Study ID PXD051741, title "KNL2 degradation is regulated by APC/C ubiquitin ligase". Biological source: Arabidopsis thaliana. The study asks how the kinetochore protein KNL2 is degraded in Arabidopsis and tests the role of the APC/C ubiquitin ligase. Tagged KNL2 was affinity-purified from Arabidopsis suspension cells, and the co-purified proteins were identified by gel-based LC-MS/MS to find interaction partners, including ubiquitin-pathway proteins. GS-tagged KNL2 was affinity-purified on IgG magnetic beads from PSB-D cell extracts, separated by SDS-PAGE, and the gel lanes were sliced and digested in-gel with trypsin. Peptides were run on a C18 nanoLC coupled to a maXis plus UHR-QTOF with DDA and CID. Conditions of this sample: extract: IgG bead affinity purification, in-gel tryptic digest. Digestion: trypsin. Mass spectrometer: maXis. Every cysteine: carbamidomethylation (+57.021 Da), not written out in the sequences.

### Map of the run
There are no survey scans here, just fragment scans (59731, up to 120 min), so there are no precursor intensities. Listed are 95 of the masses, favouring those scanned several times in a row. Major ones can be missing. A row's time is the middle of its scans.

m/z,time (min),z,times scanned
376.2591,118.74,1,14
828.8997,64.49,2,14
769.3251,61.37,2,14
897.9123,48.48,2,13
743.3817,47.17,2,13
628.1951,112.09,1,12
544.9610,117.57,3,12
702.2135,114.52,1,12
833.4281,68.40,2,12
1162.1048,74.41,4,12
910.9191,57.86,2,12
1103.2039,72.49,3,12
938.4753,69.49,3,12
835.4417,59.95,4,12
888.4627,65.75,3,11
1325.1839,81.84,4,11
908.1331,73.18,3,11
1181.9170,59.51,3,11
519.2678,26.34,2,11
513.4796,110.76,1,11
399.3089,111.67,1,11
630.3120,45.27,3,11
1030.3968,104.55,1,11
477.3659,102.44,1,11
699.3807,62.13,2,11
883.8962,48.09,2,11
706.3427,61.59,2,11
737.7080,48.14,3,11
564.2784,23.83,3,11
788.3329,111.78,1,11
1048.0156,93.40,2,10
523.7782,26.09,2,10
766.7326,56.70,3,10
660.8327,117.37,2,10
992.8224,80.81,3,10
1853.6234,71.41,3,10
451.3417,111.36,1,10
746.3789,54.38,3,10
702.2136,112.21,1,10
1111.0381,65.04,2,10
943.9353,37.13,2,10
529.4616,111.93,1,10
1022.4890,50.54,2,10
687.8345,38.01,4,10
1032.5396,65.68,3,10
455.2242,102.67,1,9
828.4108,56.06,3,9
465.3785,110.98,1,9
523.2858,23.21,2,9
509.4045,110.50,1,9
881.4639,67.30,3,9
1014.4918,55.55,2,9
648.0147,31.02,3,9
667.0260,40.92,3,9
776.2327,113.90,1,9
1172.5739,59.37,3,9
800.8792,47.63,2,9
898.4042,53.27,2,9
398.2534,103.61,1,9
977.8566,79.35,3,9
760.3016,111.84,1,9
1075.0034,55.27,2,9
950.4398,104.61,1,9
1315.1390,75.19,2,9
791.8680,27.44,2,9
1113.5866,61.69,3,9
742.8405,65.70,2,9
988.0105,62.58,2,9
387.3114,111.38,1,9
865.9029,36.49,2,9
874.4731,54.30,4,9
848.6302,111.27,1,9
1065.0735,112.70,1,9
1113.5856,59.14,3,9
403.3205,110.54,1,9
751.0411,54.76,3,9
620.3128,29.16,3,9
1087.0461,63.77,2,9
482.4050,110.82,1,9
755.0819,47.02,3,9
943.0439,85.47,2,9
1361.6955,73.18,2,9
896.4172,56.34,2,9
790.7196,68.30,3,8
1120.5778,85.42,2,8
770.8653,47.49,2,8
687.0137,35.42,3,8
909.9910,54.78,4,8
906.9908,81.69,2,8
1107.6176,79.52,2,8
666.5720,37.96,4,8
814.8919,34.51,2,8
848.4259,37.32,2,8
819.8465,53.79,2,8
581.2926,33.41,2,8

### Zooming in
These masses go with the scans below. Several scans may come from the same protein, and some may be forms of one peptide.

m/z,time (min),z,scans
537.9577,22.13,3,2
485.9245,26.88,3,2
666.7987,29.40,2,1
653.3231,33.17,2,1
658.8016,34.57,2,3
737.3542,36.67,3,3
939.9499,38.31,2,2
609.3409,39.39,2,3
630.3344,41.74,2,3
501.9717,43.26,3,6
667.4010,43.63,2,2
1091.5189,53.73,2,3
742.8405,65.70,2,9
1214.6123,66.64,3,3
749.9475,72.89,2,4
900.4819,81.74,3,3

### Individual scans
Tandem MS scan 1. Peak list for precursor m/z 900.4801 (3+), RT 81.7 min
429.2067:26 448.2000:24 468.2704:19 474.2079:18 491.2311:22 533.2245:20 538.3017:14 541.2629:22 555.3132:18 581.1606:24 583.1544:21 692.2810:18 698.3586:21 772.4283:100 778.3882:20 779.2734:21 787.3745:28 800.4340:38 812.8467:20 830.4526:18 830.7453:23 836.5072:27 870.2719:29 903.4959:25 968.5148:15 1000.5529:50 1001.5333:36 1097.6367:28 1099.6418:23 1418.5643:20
Peak assignments: 772.4283 (y8), 491.2311 (b4), 800.4340 (b7), 1097.6367 (b10), 538.3017 (PMPIV internal)
Best candidate: VYPMPIVAILSTGDELVEPTAGTLGR [60%]; anything else [40%]
Protein: Molybdopterin biosynthesis protein CNX1 (CNX1, Q39054), if the peptide is right

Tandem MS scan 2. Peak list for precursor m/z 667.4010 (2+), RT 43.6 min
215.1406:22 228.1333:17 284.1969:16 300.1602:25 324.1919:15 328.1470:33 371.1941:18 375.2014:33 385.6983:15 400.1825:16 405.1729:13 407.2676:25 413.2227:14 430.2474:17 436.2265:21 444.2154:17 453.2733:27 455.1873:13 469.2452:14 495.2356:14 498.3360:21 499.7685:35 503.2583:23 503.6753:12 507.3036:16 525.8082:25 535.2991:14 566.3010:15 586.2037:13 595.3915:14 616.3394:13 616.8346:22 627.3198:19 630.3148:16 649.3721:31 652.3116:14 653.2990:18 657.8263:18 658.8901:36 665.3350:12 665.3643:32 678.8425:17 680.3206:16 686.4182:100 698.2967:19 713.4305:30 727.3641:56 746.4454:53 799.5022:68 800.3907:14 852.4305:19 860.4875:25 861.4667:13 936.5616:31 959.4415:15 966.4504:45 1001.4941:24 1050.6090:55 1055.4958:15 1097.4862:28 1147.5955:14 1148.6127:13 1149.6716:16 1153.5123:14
Peak assignments: 498.3360 (y4), 686.4182 (y6), 799.5022 (y7), 936.5616 (y8), 1050.6090 (y9), 525.8082 (y9²⁺), 1149.6716 (y10), 284.1969 (b3), 535.2991 (b5), 507.3036 (a5), 658.8901 (parent-NH3²⁺)
Best candidate: ALVNHLTSPLLR [99%]
Protein: hypothetical protein (AT9943_LOCUS15640, A0A7G2F313)

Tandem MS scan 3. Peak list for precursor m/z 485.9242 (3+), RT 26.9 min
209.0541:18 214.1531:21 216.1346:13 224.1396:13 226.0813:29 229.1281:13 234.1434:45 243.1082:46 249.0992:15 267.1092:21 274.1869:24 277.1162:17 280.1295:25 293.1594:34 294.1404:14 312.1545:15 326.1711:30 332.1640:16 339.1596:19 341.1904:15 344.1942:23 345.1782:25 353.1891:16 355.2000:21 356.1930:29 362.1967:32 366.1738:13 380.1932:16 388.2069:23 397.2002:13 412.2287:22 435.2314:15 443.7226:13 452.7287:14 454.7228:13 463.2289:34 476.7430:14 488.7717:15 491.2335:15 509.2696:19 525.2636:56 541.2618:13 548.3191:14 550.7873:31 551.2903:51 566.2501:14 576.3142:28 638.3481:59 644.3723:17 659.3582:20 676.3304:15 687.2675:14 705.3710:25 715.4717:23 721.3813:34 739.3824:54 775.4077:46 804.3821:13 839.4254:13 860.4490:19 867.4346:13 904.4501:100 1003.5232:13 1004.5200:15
Peak assignments: 234.1434 (y2), 525.2636 (y4), 638.3481 (y5), 775.4077 (y6), 388.2069 (y6²⁺), 904.4501 (y7), 452.7287 (y7²⁺), 1003.5232 (y8), 550.7873 (y9²⁺), 243.1082 (b2), 356.1930 (b3), 216.1346 (y2-H2O), 344.1942 (y3-H2O), 345.1782 (y3-NH3), 443.7226 (y7-H2O²⁺), 226.0813 (b2-NH3), 435.2314 (b4-H2O), 249.0992 (EH-H2O internal), 267.1092 (EH internal), 326.1711 (PVE internal), 366.1738 (VEH internal), 380.1932 (EHI internal), 463.2289 (PVEH internal), 576.3142 (PVEHI internal), 1004.5200 (y8 isotope)
Best candidate: NQIPVEHIYQSK [99%]
Protein: hypothetical protein (AT9943_LOCUS15640, A0A7G2F313)

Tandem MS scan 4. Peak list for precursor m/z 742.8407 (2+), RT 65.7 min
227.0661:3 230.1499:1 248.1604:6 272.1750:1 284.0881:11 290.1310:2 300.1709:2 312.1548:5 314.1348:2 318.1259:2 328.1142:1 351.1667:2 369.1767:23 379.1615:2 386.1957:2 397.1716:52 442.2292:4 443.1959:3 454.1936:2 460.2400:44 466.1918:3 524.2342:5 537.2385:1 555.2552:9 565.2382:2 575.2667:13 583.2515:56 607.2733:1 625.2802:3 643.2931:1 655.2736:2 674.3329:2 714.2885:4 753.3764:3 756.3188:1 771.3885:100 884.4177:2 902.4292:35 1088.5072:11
Peak assignments: 248.1604 (y2), 524.2342 (y4), 230.1499 (b2), 460.2400 (y4-CH4SO), 351.1667 (b6-H2O²⁺), 537.2385 (b9-NH3²⁺)
Best candidate: KTNEVM[Oxidation]NQEM[Oxidation]TK [90%]
Protein: hypothetical protein (AT9943_LOCUS11835, A0A7G2EKM3)

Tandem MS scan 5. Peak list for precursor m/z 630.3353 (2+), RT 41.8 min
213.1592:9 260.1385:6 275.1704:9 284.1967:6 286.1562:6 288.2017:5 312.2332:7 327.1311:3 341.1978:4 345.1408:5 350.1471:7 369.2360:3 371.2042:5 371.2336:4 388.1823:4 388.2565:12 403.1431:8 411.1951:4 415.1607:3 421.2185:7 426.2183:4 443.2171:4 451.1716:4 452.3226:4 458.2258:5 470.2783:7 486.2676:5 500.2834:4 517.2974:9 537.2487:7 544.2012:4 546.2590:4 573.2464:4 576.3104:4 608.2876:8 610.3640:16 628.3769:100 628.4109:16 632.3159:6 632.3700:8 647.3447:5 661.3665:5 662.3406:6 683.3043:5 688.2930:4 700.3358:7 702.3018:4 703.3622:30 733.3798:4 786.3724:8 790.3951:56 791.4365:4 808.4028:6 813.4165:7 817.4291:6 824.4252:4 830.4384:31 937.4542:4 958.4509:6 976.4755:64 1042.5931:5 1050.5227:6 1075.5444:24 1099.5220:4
Peak assignments: 275.1704 (y3), 388.2565 (y4), 517.2974 (y5), 703.3622 (y7), 790.3951 (y8), 976.4755 (y9), 1075.5444 (y10), 284.1967 (b3), 470.2783 (b4), 371.2336 (y4-NH3), 403.1431 (SGEE internal)
Best candidate: AIVWSGEELGAK [99%]
Protein: Elongation factor G, chloroplastic (CPEFG, Q9SI75)

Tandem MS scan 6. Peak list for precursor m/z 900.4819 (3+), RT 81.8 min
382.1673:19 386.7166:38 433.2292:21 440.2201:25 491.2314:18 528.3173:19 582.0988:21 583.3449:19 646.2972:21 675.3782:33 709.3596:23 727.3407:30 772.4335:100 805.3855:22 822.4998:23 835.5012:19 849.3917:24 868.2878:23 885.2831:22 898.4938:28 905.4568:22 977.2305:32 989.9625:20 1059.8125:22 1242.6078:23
Peak assignments: 675.3782 (y7), 772.4335 (y8), 386.7166 (y8²⁺), 491.2314 (b4)
Best candidate: VYPMPIVAILSTGDELVEPTAGTLGR [60%]; anything else [40%]
Protein: Molybdopterin biosynthesis protein CNX1 (CNX1, Q39054), if the peptide is right

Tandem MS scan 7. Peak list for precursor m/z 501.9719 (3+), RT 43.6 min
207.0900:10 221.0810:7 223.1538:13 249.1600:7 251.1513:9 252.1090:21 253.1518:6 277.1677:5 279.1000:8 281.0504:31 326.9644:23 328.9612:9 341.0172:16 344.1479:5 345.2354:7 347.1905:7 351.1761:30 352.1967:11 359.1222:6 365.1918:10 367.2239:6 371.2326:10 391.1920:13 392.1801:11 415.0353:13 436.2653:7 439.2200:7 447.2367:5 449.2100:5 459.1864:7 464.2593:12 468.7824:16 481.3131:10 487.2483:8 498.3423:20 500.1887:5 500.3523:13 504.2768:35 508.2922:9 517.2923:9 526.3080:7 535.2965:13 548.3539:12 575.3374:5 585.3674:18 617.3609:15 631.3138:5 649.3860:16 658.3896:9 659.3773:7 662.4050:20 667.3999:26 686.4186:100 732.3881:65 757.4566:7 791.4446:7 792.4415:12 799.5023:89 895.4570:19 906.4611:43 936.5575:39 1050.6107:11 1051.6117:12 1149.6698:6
Relative to scan 2, this peptide measures about 170.11 Da heavier. Shared peaks include that scan's y4, y6, y7, y8, y9 and y10.
Peak assignments: 498.3423 (y4), 585.3674 (y5), 686.4186 (y6), 799.5023 (y7), 936.5575 (y8), 468.7824 (y8²⁺), 1050.6107 (y9), 1149.6698 (y10), 575.3374 (y10²⁺), 667.3999 (y12²⁺), 481.3131 (y4-NH3), 517.2923 (y9-NH3²⁺), 658.3896 (y12-H2O²⁺), 351.1761 (VNH internal), 352.1967 (HLT internal), 365.1918 (NHL internal), 464.2593 (LVNH internal), 1051.6117 (y9 isotope)
Best candidate: AVALVNHLTSPLLR [99%]
Protein: hypothetical protein (AT9943_LOCUS15640, A0A7G2F313)

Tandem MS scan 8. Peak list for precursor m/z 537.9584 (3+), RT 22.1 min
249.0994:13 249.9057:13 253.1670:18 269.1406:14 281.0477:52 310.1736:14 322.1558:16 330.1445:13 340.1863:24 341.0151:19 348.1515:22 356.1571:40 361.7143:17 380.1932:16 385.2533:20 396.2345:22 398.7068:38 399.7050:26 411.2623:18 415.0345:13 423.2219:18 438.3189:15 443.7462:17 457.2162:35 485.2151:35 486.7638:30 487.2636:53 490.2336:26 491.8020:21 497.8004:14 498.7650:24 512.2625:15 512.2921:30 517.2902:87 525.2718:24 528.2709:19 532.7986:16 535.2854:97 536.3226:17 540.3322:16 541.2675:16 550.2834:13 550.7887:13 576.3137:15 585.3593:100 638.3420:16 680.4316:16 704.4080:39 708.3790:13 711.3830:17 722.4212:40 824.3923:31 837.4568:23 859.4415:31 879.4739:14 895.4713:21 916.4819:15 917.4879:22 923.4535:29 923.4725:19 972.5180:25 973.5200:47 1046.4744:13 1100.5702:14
Peak assignments: 1100.5702 (y9), 550.7887 (y9²⁺), 512.2921 (b4), 837.4568 (b7)
Best candidate: RNQIPVEHIYQSK [90%]
Protein: hypothetical protein (AT9943_LOCUS15640, A0A7G2F313)

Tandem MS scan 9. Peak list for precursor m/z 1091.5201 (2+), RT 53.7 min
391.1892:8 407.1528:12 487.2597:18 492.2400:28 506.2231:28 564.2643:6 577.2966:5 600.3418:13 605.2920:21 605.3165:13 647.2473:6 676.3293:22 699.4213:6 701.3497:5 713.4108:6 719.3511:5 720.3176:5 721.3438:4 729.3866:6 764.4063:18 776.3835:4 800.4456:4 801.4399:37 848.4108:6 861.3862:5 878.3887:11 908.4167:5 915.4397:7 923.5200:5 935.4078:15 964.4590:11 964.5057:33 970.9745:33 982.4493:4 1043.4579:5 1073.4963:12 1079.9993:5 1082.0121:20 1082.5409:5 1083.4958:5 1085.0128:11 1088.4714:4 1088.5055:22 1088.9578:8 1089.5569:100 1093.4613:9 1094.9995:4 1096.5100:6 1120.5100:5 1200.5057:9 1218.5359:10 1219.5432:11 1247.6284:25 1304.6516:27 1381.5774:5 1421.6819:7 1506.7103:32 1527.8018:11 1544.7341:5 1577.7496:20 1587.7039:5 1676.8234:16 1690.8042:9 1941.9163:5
Peak assignments: 391.1892 (y3), 492.2400 (y4), 605.3165 (y5), 801.4399 (y7), 964.5057 (y8), 1247.6284 (y11), 1304.6516 (y12), 1506.7103 (y14), 1577.7496 (y15), 1676.8234 (y16), 407.1528 (b4), 506.2231 (b5), 605.2920 (b6), 676.3293 (b7), 878.3887 (b9), 935.4078 (b10), 1218.5359 (b13), 1381.5774 (b14), 1690.8042 (b17), 701.3497 (y13-H2O²⁺), 915.4397 (y18-NH3²⁺), 1200.5057 (b13-H2O), 577.2966 (a6), 1219.5432 (b13 isotope)
Best candidate: DGYAVVASDGPGEYPVITESR [99%]
Protein: Molybdopterin biosynthesis protein CNX1 (CNX1, Q39054)

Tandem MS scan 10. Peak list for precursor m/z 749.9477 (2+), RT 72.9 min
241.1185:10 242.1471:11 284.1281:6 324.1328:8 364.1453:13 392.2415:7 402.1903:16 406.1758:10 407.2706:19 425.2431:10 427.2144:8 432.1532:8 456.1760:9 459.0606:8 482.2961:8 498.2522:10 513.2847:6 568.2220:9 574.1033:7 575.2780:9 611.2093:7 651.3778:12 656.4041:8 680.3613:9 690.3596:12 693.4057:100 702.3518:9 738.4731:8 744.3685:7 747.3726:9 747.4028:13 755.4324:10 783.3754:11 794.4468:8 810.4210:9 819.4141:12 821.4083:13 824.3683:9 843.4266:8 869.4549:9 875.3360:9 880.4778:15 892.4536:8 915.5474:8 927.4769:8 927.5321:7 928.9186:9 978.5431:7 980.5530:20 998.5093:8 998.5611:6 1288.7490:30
Peak assignments: 680.3613 (y6), 880.4778 (y8), 1288.7490 (y12), 693.4057 (y13²⁺)
Best candidate: LPPVIVSLYEALGK [90%]
Protein: Molybdopterin biosynthesis protein CNX1 (CNX1, Q39054)

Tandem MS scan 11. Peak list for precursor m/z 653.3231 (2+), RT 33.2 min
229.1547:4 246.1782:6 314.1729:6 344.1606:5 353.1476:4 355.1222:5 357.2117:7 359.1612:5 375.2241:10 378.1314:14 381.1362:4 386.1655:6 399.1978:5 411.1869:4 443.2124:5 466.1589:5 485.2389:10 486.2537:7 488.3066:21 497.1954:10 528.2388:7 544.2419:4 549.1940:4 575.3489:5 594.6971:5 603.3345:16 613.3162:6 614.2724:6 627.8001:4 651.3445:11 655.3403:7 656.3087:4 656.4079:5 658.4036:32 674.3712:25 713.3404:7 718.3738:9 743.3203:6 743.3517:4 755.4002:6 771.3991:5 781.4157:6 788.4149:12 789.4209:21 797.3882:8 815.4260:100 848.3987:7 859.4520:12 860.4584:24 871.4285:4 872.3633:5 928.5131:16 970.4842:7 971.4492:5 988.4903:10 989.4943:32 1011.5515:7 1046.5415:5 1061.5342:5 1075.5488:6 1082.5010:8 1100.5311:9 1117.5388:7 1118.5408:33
Peak assignments: 718.3738 (y6), 815.4260 (y7), 928.5131 (y8), 1075.5488 (y9), 378.1314 (b3), 1011.5515 (y9-CH4SO), 314.1729 (EAL internal), 443.2124 (EEAL internal)
Best candidate: TEM[Oxidation]IPTEEALR [90%]
Protein: Molybdopterin biosynthesis protein CNX1 (CNX1, Q39054)

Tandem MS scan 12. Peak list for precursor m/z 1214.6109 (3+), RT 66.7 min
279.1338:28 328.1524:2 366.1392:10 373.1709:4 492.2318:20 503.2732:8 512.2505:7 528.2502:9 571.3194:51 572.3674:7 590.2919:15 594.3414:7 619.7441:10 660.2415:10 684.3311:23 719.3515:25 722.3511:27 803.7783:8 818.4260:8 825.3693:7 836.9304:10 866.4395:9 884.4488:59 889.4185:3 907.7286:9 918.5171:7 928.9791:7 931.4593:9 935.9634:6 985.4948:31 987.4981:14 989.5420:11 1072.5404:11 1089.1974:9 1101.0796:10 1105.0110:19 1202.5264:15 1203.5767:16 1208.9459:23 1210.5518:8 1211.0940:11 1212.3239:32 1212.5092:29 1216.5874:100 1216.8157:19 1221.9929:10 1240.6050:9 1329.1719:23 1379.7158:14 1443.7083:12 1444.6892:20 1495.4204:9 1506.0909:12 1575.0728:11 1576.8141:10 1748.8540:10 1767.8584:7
Peak assignments: 492.2318 (y4), 719.3515 (y6), 818.4260 (y7), 1443.7083 (y14), 722.3511 (y14²⁺), 1767.8584 (y18), 1329.1719 (y27²⁺), 1379.7158 (y28²⁺), 528.2502 (b6), 684.3311 (b8), 884.4488 (b10), 985.4948 (b11), 1240.6050 (b14), 1748.8540 (y36-NH3²⁺), 866.4395 (b10-H2O), 1208.9459 (parent-NH3³⁺)
Best candidate: AGNDGLGVTVTPGTVAYVTTGGPIPDGADAVVQVEDTK [90%]
Protein: Molybdopterin biosynthesis protein CNX1 (CNX1, Q39054)

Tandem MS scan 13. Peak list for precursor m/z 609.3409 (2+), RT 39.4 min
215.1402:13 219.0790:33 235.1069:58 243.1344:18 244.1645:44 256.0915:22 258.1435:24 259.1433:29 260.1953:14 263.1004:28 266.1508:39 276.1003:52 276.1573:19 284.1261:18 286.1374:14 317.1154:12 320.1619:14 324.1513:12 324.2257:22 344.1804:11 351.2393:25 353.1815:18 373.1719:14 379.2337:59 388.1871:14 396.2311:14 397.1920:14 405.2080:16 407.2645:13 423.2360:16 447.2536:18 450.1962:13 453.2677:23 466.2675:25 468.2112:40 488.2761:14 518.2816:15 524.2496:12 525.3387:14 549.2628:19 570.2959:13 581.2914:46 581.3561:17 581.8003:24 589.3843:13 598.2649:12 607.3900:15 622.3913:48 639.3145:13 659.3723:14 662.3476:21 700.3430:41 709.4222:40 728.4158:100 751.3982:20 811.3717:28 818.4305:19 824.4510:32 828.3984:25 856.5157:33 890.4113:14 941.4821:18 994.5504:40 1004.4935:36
Peak assignments: 276.1573 (y2), 518.2816 (y4), 728.4158 (y6), 856.5157 (y7), 263.1004 (b2), 258.1435 (y2-H2O), 570.2959 (b5-NH3), 235.1069 (a2)
Best candidate: DFVKPLLEEK [99%]
Protein: Molybdopterin biosynthesis protein CNX1 (CNX1, Q39054)

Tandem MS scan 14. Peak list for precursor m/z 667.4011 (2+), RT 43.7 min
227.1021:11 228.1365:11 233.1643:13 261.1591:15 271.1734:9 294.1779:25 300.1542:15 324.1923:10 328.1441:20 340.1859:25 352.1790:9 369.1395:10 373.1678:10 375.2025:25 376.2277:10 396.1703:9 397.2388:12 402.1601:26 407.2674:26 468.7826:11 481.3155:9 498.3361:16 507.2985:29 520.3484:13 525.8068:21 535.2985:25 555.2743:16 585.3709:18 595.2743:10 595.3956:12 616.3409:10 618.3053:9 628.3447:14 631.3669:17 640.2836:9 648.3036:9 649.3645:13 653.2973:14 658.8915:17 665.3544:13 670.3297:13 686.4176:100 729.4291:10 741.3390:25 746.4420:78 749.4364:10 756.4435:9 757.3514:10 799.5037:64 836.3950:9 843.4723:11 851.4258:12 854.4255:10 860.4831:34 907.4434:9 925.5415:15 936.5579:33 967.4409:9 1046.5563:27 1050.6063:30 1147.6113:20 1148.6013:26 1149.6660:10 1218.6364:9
The same precursor as scan 2 and at about the same time. Recurring here: that scan's b5, y4, y6, y7, y8, y9, y9²⁺ and y10.
Peak assignments: 498.3361 (y4), 585.3709 (y5), 686.4176 (y6), 799.5037 (y7), 936.5579 (y8), 468.7826 (y8²⁺), 1050.6063 (y9), 525.8068 (y9²⁺), 1149.6660 (y10), 535.2985 (b5), 749.4364 (b7), 271.1734 (y2-NH3), 481.3155 (y4-NH3), 658.8915 (parent-NH3²⁺)
Best candidate: ALVNHLTSPLLR [99%]
Protein: hypothetical protein (AT9943_LOCUS15640, A0A7G2F313)

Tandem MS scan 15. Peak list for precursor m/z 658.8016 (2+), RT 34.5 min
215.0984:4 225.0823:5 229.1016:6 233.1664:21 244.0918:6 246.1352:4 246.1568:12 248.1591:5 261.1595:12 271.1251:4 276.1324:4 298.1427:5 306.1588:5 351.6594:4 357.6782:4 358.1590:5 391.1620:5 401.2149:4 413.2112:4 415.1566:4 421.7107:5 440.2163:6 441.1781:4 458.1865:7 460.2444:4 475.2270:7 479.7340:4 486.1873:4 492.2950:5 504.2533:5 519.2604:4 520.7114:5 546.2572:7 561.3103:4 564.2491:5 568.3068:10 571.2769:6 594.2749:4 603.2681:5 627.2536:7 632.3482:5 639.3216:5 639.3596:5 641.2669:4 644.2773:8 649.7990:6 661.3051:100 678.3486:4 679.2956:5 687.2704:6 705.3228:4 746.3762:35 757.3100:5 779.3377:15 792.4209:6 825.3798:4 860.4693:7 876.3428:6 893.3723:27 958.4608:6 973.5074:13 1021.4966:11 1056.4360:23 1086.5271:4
Peak assignments: 306.1588 (y2), 564.2491 (y4), 779.3377 (y6), 893.3723 (y7), 1056.4360 (y8), 261.1595 (b2), 639.3216 (b5), 876.3428 (y7-NH3), 233.1664 (a2), 649.7990 (parent-H2O²⁺)
Best candidate: LFYNTNEEMR [99%]
Protein: hypothetical protein (AT9943_LOCUS15640, A0A7G2F313)

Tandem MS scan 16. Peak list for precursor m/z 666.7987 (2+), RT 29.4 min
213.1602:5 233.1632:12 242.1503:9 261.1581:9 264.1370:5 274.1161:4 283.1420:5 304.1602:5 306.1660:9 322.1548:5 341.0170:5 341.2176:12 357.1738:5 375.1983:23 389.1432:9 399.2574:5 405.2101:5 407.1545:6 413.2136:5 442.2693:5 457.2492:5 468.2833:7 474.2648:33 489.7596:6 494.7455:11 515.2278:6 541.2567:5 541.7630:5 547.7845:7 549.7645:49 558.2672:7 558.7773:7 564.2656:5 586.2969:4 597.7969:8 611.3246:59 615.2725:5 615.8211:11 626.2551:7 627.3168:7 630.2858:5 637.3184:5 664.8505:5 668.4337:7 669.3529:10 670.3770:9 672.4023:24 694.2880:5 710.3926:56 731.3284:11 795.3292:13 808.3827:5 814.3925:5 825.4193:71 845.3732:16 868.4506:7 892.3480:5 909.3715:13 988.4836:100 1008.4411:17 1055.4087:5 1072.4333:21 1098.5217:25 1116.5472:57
Compared with scan 15, this peptide measures about 15.99 Da heavier. Recurring here: that scan's b2. Moved by the same mass: scan 15's y2 to 322.1548, y6 to 795.3292, y7 to 909.3715, y8 to 1072.4333.
Peak assignments: 322.1548 (y2), 694.2880 (y5), 795.3292 (y6), 909.3715 (y7), 1072.4333 (y8), 261.1581 (b2), 630.2858 (y5-CH4SO), 731.3284 (y6-CH4SO), 845.3732 (y7-CH4SO), 892.3480 (y7-NH3), 1008.4411 (y8-CH4SO), 1055.4087 (y8-NH3), 233.1632 (a2)
Best candidate: LFYNTNEEM[Oxidation]R [90%]
Protein: hypothetical protein (AT9943_LOCUS15640, A0A7G2F313)

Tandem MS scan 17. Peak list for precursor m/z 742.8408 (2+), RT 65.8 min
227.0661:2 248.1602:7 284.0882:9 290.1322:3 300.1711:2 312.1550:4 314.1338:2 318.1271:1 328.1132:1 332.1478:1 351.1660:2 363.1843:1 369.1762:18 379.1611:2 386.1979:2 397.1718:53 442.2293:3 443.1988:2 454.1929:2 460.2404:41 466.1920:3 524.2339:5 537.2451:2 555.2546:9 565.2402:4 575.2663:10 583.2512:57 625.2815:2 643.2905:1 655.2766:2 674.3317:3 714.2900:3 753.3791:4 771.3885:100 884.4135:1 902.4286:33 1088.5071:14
Peak assignments: 248.1602 (y2), 524.2339 (y4), 460.2404 (y4-CH4SO), 351.1660 (b6-H2O²⁺)
Best candidate: KTNEVM[Oxidation]NQEM[Oxidation]TK [60%]; anything else [40%]
Protein: hypothetical protein (AT9943_LOCUS11835, A0A7G2EKM3), if the peptide is right

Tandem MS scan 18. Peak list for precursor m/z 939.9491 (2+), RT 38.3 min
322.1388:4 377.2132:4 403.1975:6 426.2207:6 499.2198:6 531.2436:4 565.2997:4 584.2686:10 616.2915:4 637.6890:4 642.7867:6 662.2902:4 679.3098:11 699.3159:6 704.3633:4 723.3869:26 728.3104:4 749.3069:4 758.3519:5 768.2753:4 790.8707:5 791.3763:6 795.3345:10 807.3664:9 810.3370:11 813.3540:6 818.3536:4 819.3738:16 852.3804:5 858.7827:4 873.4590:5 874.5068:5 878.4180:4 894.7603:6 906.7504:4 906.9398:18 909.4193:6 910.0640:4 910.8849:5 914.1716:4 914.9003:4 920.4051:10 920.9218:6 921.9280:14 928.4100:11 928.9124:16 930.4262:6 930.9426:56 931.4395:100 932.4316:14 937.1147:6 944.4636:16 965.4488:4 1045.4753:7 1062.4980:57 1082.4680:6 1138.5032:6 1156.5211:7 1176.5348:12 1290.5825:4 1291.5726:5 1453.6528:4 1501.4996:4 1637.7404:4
Peak assignments: 426.2207 (y3), 723.3869 (y6), 790.8707 (y15²⁺), 1637.7404 (y16), 819.3738 (y16²⁺), 928.4100 (b10), 1156.5211 (b12), 1453.6528 (b15), 810.3370 (b9-NH3), 1138.5032 (b12-H2O), 930.9426 (parent-H2O²⁺), 931.4395 (parent-NH3²⁺), 791.3763 (y15²⁺ isotope)
Best candidate: QLGPGSGDDTLDPLSHNR [90%]
Protein: hypothetical protein (AT9943_LOCUS15640, A0A7G2F313)

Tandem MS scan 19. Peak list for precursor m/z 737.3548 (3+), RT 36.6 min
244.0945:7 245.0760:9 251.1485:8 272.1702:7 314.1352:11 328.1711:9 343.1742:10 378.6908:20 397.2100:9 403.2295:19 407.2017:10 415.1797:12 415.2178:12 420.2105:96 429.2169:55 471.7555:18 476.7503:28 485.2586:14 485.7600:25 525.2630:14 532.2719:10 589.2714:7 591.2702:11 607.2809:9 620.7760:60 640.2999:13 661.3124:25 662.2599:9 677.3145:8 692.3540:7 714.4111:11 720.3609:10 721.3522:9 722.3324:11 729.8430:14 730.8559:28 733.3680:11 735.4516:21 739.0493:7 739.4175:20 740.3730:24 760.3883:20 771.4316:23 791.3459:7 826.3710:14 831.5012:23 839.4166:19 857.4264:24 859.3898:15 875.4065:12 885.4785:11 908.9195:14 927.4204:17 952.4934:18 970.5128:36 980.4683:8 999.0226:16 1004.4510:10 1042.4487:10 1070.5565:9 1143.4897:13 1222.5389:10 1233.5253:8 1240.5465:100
Peak assignments: 397.2100 (y3), 525.2630 (y4), 640.2999 (y5), 826.3710 (y6), 927.4204 (y7), 1042.4487 (y8), 1143.4897 (y9), 1240.5465 (y10), 620.7760 (y10²⁺), 677.3145 (y11²⁺), 980.4683 (y17²⁺), 251.1485 (b2), 485.2586 (b4), 343.1742 (b6²⁺), 378.6908 (b7²⁺), 857.4264 (b8), 429.2169 (b8²⁺), 970.5128 (b9), 485.7600 (b9²⁺), 1222.5389 (y10-H2O), 839.4166 (b8-H2O), 420.2105 (b8-H2O²⁺), 952.4934 (b9-H2O), 476.7503 (b9-H2O²⁺), 244.0945 (DQ internal), 314.1352 (PTD internal), 415.1797 (PTDT internal), 415.2178 (EATL internal), 607.2809 (PHAEAT internal)
Best candidate: HIPHAEATLPTDTWDQSYK [99%]
Protein: Molybdopterin biosynthesis protein CNX1 (CNX1, Q39054)

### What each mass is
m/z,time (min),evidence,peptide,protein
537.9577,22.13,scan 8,RNQIPVEHIYQSK,hypothetical protein (A0A7G2F313)
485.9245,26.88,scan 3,NQIPVEHIYQSK,hypothetical protein (A0A7G2F313)
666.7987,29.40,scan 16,LFYNTNEEM[Oxidation]R,hypothetical protein (A0A7G2F313)
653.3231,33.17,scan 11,TEM[Oxidation]IPTEEALR,CNX1
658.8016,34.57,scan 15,LFYNTNEEMR,hypothetical protein (A0A7G2F313)
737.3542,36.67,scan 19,HIPHAEATLPTDTWDQSYK,CNX1
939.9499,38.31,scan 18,QLGPGSGDDTLDPLSHNR,hypothetical protein (A0A7G2F313)
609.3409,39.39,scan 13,DFVKPLLEEK,CNX1
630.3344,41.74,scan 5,AIVWSGEELGAK,CPEFG
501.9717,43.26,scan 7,AVALVNHLTSPLLR,hypothetical protein (A0A7G2F313)
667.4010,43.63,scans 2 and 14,ALVNHLTSPLLR,hypothetical protein (A0A7G2F313)
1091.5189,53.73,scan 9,DGYAVVASDGPGEYPVITESR,CNX1
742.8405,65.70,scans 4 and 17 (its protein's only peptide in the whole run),KTNEVM[Oxidation]NQEM[Oxidation]TK,hypothetical protein (A0A7G2EKM3) (rests on one peptide)
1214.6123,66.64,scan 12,AGNDGLGVTVTPGTVAYVTTGGPIPDGADAVVQVEDTK,CNX1
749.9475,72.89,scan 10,LPPVIVSLYEALGK,CNX1
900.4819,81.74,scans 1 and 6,VYPMPIVAILSTGDELVEPTAGTLGR (uncertain),"CNX1, if the peptide is right"

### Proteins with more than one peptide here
- Scans 2, 3, 7, 8, 14, 15, 16 and 18: 6 peptides of hypothetical protein (AT9943_LOCUS15640, A0A7G2F313). These scans cover residues 467-480, 547-556, 642-654 and 676-693 of its 1003 residues.
- Scans 9, 10, 11, 12, 13 and 19: 6 peptides of Molybdopterin biosynthesis protein CNX1 (CNX1, Q39054). These scans cover residues 14-24, 33-46, 67-125, 274-283 and 634-652 of its 670 residues. Scans 1 and 6 may belong here too.